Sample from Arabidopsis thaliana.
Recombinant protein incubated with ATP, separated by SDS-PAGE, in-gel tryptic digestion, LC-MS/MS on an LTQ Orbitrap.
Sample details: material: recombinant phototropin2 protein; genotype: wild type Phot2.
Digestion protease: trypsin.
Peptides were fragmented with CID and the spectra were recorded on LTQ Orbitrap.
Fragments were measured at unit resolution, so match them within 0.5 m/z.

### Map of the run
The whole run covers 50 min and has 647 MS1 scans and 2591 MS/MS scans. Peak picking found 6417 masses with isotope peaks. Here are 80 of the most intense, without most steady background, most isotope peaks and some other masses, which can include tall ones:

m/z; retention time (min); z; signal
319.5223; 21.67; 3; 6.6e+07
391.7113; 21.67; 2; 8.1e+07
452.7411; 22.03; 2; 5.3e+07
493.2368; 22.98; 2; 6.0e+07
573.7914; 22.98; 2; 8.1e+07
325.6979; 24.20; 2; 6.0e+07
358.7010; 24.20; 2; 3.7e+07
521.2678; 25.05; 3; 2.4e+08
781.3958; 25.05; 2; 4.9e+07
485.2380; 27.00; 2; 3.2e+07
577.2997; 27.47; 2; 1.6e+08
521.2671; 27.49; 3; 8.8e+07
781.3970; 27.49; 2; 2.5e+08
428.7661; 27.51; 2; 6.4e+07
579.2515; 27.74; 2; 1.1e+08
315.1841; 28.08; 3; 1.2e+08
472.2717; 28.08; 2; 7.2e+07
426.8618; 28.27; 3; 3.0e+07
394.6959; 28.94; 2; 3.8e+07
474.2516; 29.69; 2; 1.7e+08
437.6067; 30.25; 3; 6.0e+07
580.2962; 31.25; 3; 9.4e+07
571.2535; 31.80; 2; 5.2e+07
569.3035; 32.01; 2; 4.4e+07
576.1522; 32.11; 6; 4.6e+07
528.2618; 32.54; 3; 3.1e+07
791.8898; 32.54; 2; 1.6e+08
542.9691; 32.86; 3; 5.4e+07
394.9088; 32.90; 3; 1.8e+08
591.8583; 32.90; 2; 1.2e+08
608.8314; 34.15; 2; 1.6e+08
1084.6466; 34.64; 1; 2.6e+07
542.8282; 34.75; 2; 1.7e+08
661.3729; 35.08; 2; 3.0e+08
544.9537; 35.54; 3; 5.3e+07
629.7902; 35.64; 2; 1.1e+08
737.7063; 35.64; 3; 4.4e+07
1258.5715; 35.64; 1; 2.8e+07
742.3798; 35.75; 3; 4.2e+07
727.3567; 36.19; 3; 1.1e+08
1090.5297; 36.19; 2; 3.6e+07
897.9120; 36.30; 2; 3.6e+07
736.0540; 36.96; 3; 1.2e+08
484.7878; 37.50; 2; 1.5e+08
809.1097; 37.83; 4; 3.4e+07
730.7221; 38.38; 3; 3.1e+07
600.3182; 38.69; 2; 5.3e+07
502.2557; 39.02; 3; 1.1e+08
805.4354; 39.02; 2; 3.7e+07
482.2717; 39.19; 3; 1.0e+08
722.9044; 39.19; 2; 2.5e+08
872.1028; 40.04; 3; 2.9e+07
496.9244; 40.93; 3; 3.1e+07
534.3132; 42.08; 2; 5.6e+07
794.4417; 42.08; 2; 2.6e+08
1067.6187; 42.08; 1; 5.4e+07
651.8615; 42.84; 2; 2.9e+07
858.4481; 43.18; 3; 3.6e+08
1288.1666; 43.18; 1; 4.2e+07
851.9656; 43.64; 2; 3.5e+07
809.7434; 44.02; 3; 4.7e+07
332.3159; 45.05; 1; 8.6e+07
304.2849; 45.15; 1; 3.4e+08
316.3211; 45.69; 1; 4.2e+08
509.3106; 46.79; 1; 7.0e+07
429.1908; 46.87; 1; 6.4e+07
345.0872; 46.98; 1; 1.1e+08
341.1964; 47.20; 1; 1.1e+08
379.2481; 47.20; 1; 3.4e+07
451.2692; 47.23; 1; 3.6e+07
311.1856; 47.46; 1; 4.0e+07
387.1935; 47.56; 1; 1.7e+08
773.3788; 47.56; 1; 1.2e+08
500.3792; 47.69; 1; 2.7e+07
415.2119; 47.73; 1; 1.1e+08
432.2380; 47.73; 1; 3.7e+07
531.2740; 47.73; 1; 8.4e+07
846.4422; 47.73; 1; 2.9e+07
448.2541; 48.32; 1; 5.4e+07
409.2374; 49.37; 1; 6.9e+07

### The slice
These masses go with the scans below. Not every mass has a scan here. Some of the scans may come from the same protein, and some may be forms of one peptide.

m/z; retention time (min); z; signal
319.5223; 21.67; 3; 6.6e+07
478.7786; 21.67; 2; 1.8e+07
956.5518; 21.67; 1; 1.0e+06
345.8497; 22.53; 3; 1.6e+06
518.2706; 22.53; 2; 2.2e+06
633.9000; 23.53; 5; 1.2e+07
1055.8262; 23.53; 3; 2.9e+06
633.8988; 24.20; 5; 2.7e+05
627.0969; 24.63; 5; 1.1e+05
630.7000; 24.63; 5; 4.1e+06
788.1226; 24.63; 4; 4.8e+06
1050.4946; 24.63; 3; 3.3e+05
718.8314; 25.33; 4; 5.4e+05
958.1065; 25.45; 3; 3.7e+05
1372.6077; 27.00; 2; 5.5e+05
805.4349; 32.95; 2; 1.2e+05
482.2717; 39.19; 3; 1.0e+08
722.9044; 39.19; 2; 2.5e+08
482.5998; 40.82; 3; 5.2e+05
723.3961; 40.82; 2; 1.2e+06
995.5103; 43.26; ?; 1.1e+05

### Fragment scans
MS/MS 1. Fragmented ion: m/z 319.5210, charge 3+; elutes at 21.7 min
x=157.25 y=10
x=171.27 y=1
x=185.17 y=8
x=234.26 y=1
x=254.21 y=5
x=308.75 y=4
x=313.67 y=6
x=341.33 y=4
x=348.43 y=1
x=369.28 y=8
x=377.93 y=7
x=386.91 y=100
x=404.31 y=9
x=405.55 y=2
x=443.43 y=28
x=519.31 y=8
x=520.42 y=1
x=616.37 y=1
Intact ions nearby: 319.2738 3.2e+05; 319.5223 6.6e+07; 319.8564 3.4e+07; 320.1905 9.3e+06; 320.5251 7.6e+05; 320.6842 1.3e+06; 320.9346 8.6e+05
Matches:
* ALRPN(deam)GLSK (confidence 95%)
Protein: Phototropin-2 (PHOT2, P93025)
Ion assignments: {"y4": 404.31, "y5 +N(deam)": 519.31, "y6 +P": 616.37, "y6++": 308.75, "y7++ +R": 386.91, "y8++ +L": 443.43, "b2 +AL": 185.17, "b3 +R": 341.33, "y7-H2O++": 377.93, "a2": 157.25, "precursor-H2O+++": 313.67, "y5 isotope": 520.42}

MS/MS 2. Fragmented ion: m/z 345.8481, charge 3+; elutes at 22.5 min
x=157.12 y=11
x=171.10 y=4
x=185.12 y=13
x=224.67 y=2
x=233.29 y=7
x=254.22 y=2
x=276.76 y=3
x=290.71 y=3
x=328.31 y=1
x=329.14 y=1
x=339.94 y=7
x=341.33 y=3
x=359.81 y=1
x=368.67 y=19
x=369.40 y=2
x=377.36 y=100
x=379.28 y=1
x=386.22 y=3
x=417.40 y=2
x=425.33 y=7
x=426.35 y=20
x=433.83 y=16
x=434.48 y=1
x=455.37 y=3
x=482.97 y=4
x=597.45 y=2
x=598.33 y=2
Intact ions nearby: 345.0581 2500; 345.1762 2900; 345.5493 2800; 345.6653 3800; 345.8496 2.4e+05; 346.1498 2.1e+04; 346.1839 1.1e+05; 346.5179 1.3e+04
Against scan 1, this peptide measures about 78.98 Da heavier. Recurring here: that scan's b2 and b3. Moved by the same mass, divided by the ion's charge: scan 1's y7++ to 426.35, y8++ to 482.97.
Matches:
* ALRPNGLS(ph)K (confidence 95%)
Protein: Phototropin-2 (PHOT2, P93025)
Ion assignments: {"y7++": 426.35, "y8++ +L": 482.97, "b2 +AL": 185.12, "b3 +R": 341.33, "b5++ +PN": 276.76, "y4-H3PO4": 386.22, "y5-H2O++": 290.71, "y6-H3PO4": 597.45, "y7-H3PO4++": 377.36, "y8-H3PO4++": 433.83, "a2": 157.12}

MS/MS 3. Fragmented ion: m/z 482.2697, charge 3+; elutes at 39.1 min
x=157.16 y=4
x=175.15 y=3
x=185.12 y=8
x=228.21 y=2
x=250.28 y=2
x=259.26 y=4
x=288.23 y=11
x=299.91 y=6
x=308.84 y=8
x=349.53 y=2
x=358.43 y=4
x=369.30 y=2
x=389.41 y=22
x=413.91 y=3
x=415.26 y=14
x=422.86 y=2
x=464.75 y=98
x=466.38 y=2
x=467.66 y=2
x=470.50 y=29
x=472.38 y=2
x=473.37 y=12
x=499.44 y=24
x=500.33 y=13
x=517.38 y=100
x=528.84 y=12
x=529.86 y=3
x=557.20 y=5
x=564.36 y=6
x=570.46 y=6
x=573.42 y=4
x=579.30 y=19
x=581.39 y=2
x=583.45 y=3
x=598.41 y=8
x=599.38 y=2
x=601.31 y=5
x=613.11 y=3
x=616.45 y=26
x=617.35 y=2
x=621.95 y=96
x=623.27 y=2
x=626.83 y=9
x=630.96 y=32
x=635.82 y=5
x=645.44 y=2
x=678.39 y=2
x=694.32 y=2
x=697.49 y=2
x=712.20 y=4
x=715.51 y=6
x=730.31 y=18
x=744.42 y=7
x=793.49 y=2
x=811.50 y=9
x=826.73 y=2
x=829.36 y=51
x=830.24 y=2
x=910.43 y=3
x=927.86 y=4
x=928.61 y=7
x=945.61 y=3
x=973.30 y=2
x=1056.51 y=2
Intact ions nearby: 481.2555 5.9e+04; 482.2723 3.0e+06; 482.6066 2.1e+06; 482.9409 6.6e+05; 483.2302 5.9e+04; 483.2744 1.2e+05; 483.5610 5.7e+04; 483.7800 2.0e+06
Matches:
* ALDSITEVVQTIR (confidence 99%)
Protein: Phototropin-2 (PHOT2, P93025)
Ion assignments: {"y1 +R": 175.15, "y2 +I": 288.23, "y3 +T": 389.41, "y4 +Q": 517.38, "y4++": 259.26, "y5 +V": 616.45, "y5++": 308.84, "y6 +V": 715.51, "y6++": 358.43, "y7++ +E": 422.86, "y8 +T": 945.61, "y8++": 473.37, "y10++ +SI": 573.42, "y11++ +D": 630.96, "b2 +AL": 185.12, "b6": 601.31, "b7 +E": 730.31, "b8 +V": 829.36, "b8++": 415.26, "b9 +V": 928.61, "b9++": 464.75, "b10 +Q": 1056.51, "b10++": 528.84, "b11++ +T": 579.30, "b12++ +I": 635.82, "y4-H2O": 499.44, "y5-H2O": 598.41, "y6-H2O": 697.49, "y11-H2O++": 621.95, "b8-H2O": 811.50, "b9-H2O": 910.43, "b11-H2O++": 570.46, "b12-H2O++": 626.83, "y5-H2O isotope": 599.38, "y5 isotope": 617.35, "b8 isotope": 830.24}

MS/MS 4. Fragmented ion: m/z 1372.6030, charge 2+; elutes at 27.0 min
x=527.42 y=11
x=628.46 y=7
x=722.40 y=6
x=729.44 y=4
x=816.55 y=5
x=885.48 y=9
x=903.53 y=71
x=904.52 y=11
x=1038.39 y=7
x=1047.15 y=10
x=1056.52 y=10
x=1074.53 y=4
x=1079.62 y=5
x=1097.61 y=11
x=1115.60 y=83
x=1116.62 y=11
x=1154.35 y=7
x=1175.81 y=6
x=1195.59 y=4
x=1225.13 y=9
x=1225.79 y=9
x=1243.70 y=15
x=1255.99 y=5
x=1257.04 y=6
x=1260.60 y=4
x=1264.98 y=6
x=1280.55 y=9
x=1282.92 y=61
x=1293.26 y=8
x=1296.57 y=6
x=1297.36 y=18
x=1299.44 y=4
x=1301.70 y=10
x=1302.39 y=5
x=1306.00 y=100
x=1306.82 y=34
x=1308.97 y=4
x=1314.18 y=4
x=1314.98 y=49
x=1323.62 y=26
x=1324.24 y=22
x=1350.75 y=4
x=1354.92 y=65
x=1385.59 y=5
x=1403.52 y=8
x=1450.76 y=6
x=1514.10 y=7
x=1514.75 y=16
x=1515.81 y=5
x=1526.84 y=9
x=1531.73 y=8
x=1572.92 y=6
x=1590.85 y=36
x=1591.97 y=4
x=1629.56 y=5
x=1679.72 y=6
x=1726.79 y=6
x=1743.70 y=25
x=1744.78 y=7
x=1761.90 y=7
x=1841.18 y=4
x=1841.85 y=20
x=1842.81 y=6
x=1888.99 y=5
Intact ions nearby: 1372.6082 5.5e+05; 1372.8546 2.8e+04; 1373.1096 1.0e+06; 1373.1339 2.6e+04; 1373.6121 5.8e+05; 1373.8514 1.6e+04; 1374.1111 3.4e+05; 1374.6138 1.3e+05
Matches:
* S(ph)QVQESVSNDTM(ox)VKPDSSTTPTPGR (confidence 65%)
* SQVQES(ph)VSNDTM(ox)VKPDSSTTPTPGR (confidence 15%)
* SQVQESVS(ph)NDTM(ox)VKPDSSTTPTPGR (confidence 15%)
The peaks do not settle the modification site.
Protein: Phototropin-2 (PHOT2, P93025)
Ion assignments for the first candidate: {"y5": 527.42, "y6 +T": 628.46, "y7 +T": 729.44, "y8 +S": 816.55, "y9 +S": 903.53, "y11 +PD": 1115.60, "y12 +K": 1243.70, "y15 +TM(ox)V": 1590.85, "y20++": 1047.15, "y22++ +QE": 1175.81, "y23++ +V": 1225.13, "b15": 1726.79, "b16 +D": 1841.85, "y9-H2O": 885.48, "y11-H2O": 1097.61, "y15-H2O": 1572.92, "y18-H2O": 1888.99, "b6-NH3": 722.40, "b10-H3PO4": 1056.52, "b12-NH3": 1385.59, "b14-H3PO4": 1531.73, "b16-H3PO4": 1743.70, "precursor-H3PO4++": 1323.62, "y9 isotope": 904.52, "y11 isotope": 1116.62, "y15 isotope": 1591.97, "b16-H3PO4 isotope": 1744.78, "b16 isotope": 1842.81}

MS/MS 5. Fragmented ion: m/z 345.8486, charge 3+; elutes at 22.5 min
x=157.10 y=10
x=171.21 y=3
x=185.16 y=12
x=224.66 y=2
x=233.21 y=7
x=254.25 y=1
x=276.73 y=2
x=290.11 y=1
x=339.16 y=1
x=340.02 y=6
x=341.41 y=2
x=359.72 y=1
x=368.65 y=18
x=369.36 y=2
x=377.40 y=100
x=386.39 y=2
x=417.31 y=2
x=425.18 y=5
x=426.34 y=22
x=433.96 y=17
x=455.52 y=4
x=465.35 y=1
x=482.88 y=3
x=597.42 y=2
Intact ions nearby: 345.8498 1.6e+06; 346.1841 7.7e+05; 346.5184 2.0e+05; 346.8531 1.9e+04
The same precursor as scan 2 and at about the same time. The peaks in common include that scan's b2, b3, b5++, y7++ and y8++.
Matches:
* ALRPNGLS(ph)K (confidence 95%)
Protein: Phototropin-2 (PHOT2, P93025)
Ion assignments: {"y7++": 426.34, "y8++ +L": 482.88, "b2 +AL": 185.16, "b3 +R": 341.41, "b3++": 171.21, "b5++ +PN": 276.73, "y4-H3PO4": 386.39, "y6-H3PO4": 597.42, "y7-H3PO4++": 377.40, "y7-H2O++": 417.31, "y8-H3PO4++": 433.96, "a2": 157.10}

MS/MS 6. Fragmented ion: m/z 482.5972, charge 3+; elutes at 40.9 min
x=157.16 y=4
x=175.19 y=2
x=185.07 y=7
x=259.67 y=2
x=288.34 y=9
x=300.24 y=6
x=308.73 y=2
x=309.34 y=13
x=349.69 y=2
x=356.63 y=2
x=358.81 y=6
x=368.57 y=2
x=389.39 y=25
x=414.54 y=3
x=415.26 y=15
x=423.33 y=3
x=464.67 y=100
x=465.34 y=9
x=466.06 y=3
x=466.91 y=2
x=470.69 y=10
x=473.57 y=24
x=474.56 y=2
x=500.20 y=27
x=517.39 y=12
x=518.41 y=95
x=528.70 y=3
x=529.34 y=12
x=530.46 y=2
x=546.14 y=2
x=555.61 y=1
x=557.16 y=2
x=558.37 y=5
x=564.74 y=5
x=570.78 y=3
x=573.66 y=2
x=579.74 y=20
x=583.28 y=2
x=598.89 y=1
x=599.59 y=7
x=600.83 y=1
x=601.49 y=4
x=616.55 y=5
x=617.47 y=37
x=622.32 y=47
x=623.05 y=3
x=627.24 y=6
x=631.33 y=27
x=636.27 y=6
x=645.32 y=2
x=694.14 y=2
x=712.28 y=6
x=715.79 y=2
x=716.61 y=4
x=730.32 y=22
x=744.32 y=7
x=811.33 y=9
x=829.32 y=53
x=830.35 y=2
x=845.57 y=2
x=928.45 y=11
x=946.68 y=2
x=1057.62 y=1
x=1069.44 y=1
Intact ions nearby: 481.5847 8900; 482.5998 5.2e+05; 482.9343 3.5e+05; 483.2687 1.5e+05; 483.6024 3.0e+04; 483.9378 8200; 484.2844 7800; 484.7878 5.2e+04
Against scan 3, the neutral mass is about 0.98 Da heavier. Shared peaks include scan 3's y1, y2, y3, y4++, y6++, y7++, y8++ and y11++.
Matches:
* ALDSITEVVQ(deam)TIR (confidence 99%)
Protein: Phototropin-2 (PHOT2, P93025)
Ion assignments: {"y1 +R": 175.19, "y2 +I": 288.34, "y3 +T": 389.39, "y4 +Q(deam)": 518.41, "y4++": 259.67, "y5 +V": 617.47, "y5++": 309.34, "y6 +V": 716.61, "y6++": 358.81, "y7 +E": 845.57, "y7++": 423.33, "y8++ +T": 473.57, "y11++ +DSI": 631.33, "b2 +AL": 185.07, "b3 +D": 300.24, "b5 +SI": 500.20, "b6 +T": 601.49, "b7 +E": 730.32, "b8 +V": 829.32, "b8++": 415.26, "b9 +V": 928.45, "b9++": 464.67, "b10 +Q(deam)": 1057.62, "b10++": 529.34, "b11++ +T": 579.74, "b12++ +I": 636.27, "y11-H2O++": 622.32, "b6-H2O": 583.28, "b7-H2O": 712.28, "b8-H2O": 811.33, "b11-H2O++": 570.78, "b8 isotope": 830.35}

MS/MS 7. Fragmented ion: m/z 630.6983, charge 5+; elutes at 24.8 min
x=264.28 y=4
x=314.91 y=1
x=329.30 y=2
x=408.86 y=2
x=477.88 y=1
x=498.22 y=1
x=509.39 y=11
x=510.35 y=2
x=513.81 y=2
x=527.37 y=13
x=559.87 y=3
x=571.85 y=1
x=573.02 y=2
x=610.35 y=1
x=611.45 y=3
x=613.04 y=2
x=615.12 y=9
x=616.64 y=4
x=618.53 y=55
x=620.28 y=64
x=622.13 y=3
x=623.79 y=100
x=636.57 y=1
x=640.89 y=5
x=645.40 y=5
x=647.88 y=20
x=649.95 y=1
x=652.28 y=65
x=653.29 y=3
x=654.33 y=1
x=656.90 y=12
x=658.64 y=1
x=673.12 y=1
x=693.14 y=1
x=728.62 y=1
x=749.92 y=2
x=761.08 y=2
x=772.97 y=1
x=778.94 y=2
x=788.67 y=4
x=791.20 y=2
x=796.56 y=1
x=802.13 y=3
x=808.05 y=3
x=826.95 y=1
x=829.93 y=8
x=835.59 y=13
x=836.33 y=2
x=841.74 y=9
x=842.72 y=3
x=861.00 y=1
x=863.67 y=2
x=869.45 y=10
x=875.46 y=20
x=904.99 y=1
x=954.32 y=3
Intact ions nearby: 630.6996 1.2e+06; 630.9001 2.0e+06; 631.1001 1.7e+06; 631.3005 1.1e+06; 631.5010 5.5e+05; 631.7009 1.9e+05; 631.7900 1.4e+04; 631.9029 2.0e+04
Matches: unidentified

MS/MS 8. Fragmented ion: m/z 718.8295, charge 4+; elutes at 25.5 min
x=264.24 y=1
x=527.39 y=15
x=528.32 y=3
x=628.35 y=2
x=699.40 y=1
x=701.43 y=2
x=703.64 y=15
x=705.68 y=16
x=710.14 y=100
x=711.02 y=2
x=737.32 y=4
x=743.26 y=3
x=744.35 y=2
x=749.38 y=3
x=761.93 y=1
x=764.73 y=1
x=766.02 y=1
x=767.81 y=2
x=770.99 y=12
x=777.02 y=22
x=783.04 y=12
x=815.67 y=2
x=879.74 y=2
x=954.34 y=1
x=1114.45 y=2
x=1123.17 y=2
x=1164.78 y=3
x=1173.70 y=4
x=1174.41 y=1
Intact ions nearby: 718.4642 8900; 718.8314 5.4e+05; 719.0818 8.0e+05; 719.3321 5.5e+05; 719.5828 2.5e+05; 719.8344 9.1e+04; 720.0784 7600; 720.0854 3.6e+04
Matches:
* KS(ph)QVQESVSNDTM(ox)VKPDSSTTPTPGR (confidence 15%)
* KSQVQES(ph)VSNDTM(ox)VKPDSSTTPTPGR (confidence 15%)
* KSQVQESVS(ph)NDTM(ox)VKPDSSTTPTPGR (confidence 10%)
* KSQVQESVSNDTM(ox)VKPDS(ph)STTPTPGR (confidence 5%)
The peaks do not settle the modification site.
Protein: Phototropin-2 (PHOT2, P93025), if the peptide is right
Ion assignments for the first candidate: {"y5": 527.39, "y6 +T": 628.35, "b15++": 879.74, "b20++": 1123.17, "b21+++ +T": 783.04, "b21-H2O++": 1164.78, "b21-H2O+++ or b21-NH3+++": 777.02, "y5 isotope": 528.32}

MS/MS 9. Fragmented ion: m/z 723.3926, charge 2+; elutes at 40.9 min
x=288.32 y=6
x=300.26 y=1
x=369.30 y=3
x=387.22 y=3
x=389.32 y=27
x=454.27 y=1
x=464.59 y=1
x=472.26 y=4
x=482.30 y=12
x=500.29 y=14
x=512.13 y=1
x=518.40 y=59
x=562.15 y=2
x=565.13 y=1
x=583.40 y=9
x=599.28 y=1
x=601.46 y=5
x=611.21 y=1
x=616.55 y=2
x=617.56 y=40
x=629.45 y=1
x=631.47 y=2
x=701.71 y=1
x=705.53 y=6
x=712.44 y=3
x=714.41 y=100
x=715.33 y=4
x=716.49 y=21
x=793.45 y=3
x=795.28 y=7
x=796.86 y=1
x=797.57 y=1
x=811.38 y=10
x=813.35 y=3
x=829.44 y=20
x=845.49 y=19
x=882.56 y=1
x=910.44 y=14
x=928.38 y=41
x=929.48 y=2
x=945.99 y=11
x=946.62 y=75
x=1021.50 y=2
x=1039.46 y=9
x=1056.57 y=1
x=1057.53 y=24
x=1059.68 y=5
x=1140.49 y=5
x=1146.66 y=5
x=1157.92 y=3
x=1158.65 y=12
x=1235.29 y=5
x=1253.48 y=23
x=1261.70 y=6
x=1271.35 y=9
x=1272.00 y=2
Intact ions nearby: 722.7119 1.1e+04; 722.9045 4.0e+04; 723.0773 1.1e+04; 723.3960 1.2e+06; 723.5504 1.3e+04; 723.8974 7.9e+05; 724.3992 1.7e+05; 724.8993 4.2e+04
The same neutral mass as scan 6, at another charge and at about the same time. The peaks in common include that scan's b10, y2, y3, y4, y5, y6, y7 and y11++.
Matches:
* ALDSITEVVQ(deam)TIR (confidence 99%)
Protein: Phototropin-2 (PHOT2, P93025)
Ion assignments: {"y2 +IR": 288.32, "y3 +T": 389.32, "y4 +Q(deam)": 518.40, "y5 +V": 617.56, "y6 +V": 716.49, "y7 +E": 845.49, "y8 +T": 946.62, "y9 +I": 1059.68, "y10 +S": 1146.66, "y11 +D": 1261.70, "y11++": 631.47, "b3 +ALD": 300.26, "b4 +S": 387.22, "b5 +I": 500.29, "b6 +T": 601.46, "b8 +EV": 829.44, "b9 +V": 928.38, "b10 +Q(deam)": 1057.53, "b11 +T": 1158.65, "b4-H2O": 369.30, "b5-H2O": 482.30, "b6-H2O": 583.40, "b7-H2O": 712.44, "b8-H2O": 811.38, "b9-H2O": 910.44, "b10-H2O": 1039.46, "b11-H2O": 1140.49, "a5": 472.26, "precursor-H2O++": 714.41}

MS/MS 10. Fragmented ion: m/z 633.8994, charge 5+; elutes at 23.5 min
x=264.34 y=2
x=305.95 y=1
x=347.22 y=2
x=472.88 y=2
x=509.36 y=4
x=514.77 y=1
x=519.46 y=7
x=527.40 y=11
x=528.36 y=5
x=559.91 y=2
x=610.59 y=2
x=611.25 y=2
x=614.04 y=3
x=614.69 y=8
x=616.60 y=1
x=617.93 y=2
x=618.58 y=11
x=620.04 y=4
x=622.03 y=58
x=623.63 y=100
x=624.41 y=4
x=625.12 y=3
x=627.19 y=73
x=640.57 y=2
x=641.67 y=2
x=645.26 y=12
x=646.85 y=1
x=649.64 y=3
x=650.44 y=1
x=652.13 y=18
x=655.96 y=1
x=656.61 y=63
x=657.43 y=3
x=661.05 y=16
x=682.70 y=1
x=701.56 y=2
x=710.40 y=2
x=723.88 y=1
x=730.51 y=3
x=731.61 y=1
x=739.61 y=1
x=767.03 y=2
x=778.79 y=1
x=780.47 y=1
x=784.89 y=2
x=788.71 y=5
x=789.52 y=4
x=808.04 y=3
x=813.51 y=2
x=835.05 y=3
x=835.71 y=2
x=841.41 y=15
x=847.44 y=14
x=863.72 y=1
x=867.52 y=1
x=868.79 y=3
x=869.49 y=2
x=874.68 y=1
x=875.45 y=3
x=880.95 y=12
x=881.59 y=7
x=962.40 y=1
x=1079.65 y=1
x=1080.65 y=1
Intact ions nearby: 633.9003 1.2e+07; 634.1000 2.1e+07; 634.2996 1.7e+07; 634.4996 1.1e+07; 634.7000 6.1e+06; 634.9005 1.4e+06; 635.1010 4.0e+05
Matches: no peptide assigned

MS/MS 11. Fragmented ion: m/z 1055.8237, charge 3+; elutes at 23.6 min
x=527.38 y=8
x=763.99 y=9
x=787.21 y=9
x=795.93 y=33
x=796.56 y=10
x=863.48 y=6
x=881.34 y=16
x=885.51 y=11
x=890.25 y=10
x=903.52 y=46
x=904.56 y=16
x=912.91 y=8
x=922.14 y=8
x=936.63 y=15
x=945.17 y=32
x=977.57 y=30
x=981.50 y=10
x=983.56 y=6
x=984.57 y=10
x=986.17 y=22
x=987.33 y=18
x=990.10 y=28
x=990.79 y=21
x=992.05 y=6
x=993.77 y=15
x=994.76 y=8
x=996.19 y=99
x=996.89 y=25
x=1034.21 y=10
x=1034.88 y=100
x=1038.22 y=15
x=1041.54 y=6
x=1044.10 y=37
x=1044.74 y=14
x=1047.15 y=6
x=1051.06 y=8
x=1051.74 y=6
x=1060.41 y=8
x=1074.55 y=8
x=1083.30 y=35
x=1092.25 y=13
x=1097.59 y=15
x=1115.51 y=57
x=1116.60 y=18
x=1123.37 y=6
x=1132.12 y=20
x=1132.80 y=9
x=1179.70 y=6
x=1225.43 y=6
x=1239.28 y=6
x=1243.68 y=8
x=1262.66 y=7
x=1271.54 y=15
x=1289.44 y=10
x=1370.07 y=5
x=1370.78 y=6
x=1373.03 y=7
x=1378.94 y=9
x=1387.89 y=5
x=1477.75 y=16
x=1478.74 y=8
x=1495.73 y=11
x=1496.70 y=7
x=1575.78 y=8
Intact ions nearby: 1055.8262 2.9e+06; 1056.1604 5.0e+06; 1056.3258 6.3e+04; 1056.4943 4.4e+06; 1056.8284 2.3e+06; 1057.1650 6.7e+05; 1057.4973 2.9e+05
Matches:
* HRKSQVQESVS(ph)NDTM(ox)VKPDSSTTPTPGR (confidence 65%)
* HRKSQVQESVSNDT(ph)M(ox)VKPDSSTTPTPGR (confidence 10%)
* HRKSQVQES(ph)VSNDTM(ox)VKPDSSTTPTPGR (confidence 10%)
The peaks do not settle the modification site.
Protein: Phototropin-2 (PHOT2, P93025)
Ion assignments for the first candidate: {"y5": 527.38, "y9": 903.52, "y11 +PD": 1115.51, "y12 +K": 1243.68, "y15++ +TM(ox)V": 795.93, "y25++": 1373.03, "b10": 1179.70, "b13 +S(ph)ND": 1575.78, "b18++": 1074.55, "b19++ +D": 1132.12, "y9-H2O": 885.51, "y11-H2O": 1097.59, "y18-H3PO4++": 945.17, "y20-H3PO4++": 1038.22, "y26-H3PO4++": 1387.89, "b13-H3PO4": 1477.75, "b15-H3PO4++": 863.48, "b19-H3PO4++": 1083.30, "b23-H3PO4++": 1271.54, "b25-H3PO4++": 1370.07, "b8 or y18++": 993.77, "y9 isotope": 904.56, "y11 isotope": 1116.60, "b13-H3PO4 isotope": 1478.74}

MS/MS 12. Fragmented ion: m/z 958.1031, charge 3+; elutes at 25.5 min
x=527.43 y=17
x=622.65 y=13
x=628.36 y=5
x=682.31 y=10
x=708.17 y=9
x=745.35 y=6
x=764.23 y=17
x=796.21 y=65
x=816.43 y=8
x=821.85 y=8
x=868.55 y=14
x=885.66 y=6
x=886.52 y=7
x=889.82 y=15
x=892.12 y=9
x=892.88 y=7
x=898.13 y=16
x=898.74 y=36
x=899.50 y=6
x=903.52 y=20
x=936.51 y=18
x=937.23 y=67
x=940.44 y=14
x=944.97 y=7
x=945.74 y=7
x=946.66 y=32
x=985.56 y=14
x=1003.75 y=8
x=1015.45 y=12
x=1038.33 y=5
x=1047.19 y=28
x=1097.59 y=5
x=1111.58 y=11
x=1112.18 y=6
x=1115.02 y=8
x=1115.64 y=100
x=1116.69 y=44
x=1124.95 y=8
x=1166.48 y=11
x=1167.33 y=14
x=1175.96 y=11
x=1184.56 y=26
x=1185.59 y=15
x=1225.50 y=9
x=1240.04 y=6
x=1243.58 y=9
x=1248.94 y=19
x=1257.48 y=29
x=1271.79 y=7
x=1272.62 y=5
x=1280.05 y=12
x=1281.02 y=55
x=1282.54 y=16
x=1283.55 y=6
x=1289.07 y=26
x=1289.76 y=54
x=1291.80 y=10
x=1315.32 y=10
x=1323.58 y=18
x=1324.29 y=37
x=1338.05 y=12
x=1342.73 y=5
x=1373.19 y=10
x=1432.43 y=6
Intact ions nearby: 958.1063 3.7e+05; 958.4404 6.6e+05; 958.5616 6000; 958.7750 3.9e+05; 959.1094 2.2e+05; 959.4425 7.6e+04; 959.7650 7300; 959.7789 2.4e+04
Matches:
* KSQVQESVS(ph)NDTM(ox)VKPDSSTTPTPGR (confidence 45%)
* KS(ph)QVQESVSNDTM(ox)VKPDSSTTPTPGR (confidence 40%)
* KSQVQES(ph)VSNDTM(ox)VKPDSSTTPTPGR (confidence 10%)
The peaks do not settle the modification site.
Protein: Phototropin-2 (PHOT2, P93025)
Ion assignments for the first candidate: {"y5": 527.43, "y6 +T": 628.36, "y8 +ST": 816.43, "y9 +S": 903.52, "y11 +PD": 1115.64, "y12 +K": 1243.58, "y12++": 622.65, "y13 +V": 1342.73, "y14++ +M(ox)": 745.35, "y15++ +T": 796.21, "b11": 1282.54, "y9-H2O": 885.66, "y11-H2O": 1097.59, "y18-H3PO4++": 944.97, "y20-H3PO4++": 1038.33, "b8-H2O": 868.55, "b11-H3PO4": 1184.56, "b17-H3PO4++": 936.51, "b21-H3PO4++": 1124.95, "y11 isotope": 1116.69, "b11-H3PO4 isotope": 1185.59, "b11 isotope": 1283.55}

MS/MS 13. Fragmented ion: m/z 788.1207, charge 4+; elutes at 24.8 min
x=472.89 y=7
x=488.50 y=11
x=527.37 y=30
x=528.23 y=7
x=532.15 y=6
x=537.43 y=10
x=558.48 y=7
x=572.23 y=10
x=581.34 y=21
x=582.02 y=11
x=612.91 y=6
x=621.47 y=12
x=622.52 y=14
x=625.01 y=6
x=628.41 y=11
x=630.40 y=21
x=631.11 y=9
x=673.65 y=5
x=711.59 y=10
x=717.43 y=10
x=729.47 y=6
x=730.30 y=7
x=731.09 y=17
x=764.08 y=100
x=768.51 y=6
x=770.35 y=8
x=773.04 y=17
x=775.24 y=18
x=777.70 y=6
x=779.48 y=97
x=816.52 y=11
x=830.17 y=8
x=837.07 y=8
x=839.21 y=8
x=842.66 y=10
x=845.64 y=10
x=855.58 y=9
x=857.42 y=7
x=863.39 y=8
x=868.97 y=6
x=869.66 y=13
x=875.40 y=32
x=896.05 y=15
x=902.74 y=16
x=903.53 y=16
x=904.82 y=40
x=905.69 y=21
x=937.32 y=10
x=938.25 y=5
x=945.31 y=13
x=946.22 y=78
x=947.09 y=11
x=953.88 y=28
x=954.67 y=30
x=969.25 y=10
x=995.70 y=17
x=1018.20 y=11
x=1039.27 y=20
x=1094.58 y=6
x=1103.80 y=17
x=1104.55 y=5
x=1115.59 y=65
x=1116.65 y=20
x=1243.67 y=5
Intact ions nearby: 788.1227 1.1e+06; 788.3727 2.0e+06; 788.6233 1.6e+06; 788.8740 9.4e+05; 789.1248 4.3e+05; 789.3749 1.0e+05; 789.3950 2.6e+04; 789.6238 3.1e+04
Matches:
* HRKS(ph)QVQESVSNDTMVKPDSSTTPTPGR (confidence 85%)
Protein: Phototropin-2 (PHOT2, P93025)
Ion assignments: {"y5": 527.37, "y6 +T": 628.41, "y7 +T": 729.47, "y9 +SS": 903.53, "y11 +PD": 1115.59, "y12 +K": 1243.67, "y12++": 622.52, "y16++": 845.64, "y17++ +N": 902.74, "y18++ +S": 946.22, "y19++ +V": 995.70, "y20++ +S": 1039.27, "y21++ +E": 1103.80, "b5": 717.43, "b7++ +VQ": 472.89, "b8++ +E": 537.43, "b12++": 731.09, "b14++ +DT": 839.21, "b16++ +MV": 953.88, "b17++ +K": 1018.20, "b23+++": 875.40, "y21-H2O++": 1094.58, "b8-H3PO4++": 488.50, "b9-H3PO4++": 532.15, "b11-H3PO4++": 625.01, "b15-H3PO4++": 855.58, "b17-H3PO4++": 969.25, "y8 or b6": 816.52, "b15++ or b16-H3PO4++": 904.82, "precursor-H3PO4++++": 764.08, "y5 isotope": 528.23, "y11 isotope": 1116.65}

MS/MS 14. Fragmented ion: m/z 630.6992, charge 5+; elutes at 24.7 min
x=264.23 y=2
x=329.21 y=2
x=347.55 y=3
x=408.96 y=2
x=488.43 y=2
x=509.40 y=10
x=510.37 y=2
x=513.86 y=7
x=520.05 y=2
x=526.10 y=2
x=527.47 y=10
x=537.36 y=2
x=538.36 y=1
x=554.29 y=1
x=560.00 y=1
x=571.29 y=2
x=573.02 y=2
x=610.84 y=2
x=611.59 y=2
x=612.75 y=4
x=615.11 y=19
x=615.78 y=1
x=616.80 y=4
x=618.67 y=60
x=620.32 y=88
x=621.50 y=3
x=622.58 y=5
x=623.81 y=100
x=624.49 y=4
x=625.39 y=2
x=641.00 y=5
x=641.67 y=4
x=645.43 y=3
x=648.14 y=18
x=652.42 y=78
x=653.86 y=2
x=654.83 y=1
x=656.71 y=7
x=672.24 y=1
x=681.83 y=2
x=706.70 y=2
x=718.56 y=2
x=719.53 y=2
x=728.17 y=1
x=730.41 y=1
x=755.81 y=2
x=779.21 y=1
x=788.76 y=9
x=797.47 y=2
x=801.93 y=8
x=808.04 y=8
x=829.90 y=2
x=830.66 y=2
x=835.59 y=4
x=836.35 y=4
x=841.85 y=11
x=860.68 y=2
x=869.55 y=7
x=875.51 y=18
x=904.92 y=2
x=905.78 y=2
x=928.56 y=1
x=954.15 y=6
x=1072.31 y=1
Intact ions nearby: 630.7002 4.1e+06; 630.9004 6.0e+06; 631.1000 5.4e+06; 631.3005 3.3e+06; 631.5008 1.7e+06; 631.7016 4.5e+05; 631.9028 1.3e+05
Matches:
* HRKS(ph)QVQESVSNDTMVKPDSSTTPTPGR (confidence 25%)
* HRKSQVQES(ph)VSNDTMVKPDSSTTPTPGR (confidence 15%)
* HRKSQVQESVS(ph)NDTMVKPDSSTTPTPGR (confidence 10%)
The peaks do not settle the modification site.
Protein: Phototropin-2 (PHOT2, P93025), if the peptide is right
Ion assignments for the first candidate: {"y5": 527.47, "b8++": 537.36, "b13++": 788.76, "b16++ +TMV": 954.15, "b22+++": 841.85, "b23+++ +T": 875.51, "y5-H2O": 509.40, "b4-H2O": 571.29, "b6-H3PO4": 718.56, "b12-H3PO4++": 681.83}

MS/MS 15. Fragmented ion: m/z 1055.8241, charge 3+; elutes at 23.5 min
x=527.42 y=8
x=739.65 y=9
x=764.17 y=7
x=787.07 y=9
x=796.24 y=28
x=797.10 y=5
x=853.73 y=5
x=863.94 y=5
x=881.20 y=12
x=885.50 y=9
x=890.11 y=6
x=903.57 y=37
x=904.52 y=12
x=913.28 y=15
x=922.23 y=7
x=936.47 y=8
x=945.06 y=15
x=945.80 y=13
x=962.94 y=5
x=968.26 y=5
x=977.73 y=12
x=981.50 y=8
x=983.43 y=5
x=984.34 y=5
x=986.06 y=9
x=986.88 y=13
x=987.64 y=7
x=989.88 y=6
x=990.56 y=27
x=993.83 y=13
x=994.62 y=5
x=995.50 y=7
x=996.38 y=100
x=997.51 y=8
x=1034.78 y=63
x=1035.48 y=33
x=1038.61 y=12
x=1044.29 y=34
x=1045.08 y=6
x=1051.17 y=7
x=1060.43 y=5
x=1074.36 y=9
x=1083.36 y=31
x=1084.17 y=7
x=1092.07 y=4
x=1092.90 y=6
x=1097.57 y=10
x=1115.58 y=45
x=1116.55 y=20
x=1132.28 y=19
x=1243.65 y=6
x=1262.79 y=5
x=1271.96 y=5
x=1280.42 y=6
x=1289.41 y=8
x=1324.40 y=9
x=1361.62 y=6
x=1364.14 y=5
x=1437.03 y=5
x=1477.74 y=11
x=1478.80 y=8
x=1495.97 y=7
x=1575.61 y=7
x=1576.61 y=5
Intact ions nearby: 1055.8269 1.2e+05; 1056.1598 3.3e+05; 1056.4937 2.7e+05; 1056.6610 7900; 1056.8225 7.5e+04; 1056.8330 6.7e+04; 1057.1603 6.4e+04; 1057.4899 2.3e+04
Relative to scan 13, this peptide measures about 16.00 Da heavier. The peaks in common include scan 13's y5, y9, y11 and y12. Shifted by that mass, divided by the ion's charge: that scan's y16++ to 853.73.
Matches:
* HRKSQVQESVS(ph)NDTM(ox)VKPDSSTTPTPGR (confidence 60%)
* HRKSQVQES(ph)VSNDTM(ox)VKPDSSTTPTPGR (confidence 10%)
* HRKSQVQESVSNDT(ph)M(ox)VKPDSSTTPTPGR (confidence 5%)
The peaks do not settle the modification site.
Protein: Phototropin-2 (PHOT2, P93025), if the peptide is right
Ion assignments for the first candidate: {"y5": 527.42, "y9": 903.57, "y11 +PD": 1115.58, "y12 +K": 1243.65, "y15++ +TM(ox)V": 796.24, "y16++ +D": 853.73, "y26++": 1437.03, "b13": 1575.61, "b18++": 1074.36, "b19++ +D": 1132.28, "y9-H2O": 885.50, "y11-H2O": 1097.57, "y15-H2O++": 787.07, "y18-H3PO4++": 945.06, "y19-H2O++": 1034.78, "y24-H3PO4++": 1280.42, "b13-H3PO4": 1477.74, "b13-H3PO4++": 739.65, "b19-H3PO4++": 1083.36, "y18++ or b8": 993.83, "y9 isotope": 904.52, "y11 isotope": 1116.55, "b13-H3PO4 isotope": 1478.80, "b13 isotope": 1576.61}

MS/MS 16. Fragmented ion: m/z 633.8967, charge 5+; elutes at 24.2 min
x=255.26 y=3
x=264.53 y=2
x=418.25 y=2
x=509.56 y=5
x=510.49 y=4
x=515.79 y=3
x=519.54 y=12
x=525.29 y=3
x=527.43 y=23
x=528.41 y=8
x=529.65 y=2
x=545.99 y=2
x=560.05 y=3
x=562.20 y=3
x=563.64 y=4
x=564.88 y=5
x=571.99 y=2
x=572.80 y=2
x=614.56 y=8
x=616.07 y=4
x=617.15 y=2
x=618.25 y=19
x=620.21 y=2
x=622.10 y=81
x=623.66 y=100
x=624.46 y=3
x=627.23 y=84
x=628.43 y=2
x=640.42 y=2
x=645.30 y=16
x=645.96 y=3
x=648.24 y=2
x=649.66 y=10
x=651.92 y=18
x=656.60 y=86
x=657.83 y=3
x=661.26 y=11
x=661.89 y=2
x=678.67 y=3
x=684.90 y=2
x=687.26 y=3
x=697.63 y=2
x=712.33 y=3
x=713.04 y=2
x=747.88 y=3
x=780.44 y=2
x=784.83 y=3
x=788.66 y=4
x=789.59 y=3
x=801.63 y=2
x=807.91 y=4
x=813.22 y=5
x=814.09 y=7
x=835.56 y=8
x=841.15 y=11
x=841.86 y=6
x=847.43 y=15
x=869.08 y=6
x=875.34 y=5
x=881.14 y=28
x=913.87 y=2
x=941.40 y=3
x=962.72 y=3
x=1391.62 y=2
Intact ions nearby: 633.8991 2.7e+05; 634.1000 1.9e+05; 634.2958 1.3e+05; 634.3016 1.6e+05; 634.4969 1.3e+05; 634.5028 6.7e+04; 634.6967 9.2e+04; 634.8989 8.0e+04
Matches: none found

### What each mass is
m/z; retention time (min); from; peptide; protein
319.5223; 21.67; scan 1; ALRPN(deam)GLSK; PHOT2
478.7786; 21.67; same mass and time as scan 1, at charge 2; ALRPN(deam)GLSK; PHOT2
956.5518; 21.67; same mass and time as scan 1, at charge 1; ALRPN(deam)GLSK; PHOT2
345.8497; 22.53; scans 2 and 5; ALRPNGLS(ph)K; PHOT2
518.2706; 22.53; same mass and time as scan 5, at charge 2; ALRPNGLS(ph)K; PHOT2
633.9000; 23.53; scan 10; unknown; -
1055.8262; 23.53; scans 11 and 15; HRKSQVQESVS(ph)NDTM(ox)VKPDSSTTPTPGR (site uncertain); PHOT2
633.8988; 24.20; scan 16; unknown; -
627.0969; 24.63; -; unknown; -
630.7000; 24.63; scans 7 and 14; HRKS(ph)QVQESVSNDTMVKPDSSTTPTPGR (only a guess); PHOT2, if the peptide is right
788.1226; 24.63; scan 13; HRKS(ph)QVQESVSNDTMVKPDSSTTPTPGR; PHOT2
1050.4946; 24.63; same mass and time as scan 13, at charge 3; HRKS(ph)QVQESVSNDTMVKPDSSTTPTPGR; PHOT2
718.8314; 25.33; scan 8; KS(ph)QVQESVSNDTM(ox)VKPDSSTTPTPGR (only a guess); PHOT2, if the peptide is right
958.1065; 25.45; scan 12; KSQVQESVS(ph)NDTM(ox)VKPDSSTTPTPGR (site uncertain); PHOT2
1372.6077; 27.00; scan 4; S(ph)QVQESVSNDTM(ox)VKPDSSTTPTPGR (site uncertain); PHOT2
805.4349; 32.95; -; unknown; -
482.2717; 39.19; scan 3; ALDSITEVVQTIR; PHOT2
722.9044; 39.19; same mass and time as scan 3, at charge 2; ALDSITEVVQTIR; PHOT2
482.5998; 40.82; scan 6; ALDSITEVVQ(deam)TIR; PHOT2
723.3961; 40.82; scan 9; ALDSITEVVQ(deam)TIR; PHOT2
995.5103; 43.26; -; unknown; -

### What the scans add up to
- Scans 1, 2, 3, 4, 5, 6, 9, 11, 12 and 13: 5 peptides of Phototropin-2 (PHOT2, P93025). These scans cover residues 247-255 and 268-308 of its 915 residues. Scans 8, 14 and 15 may belong here too.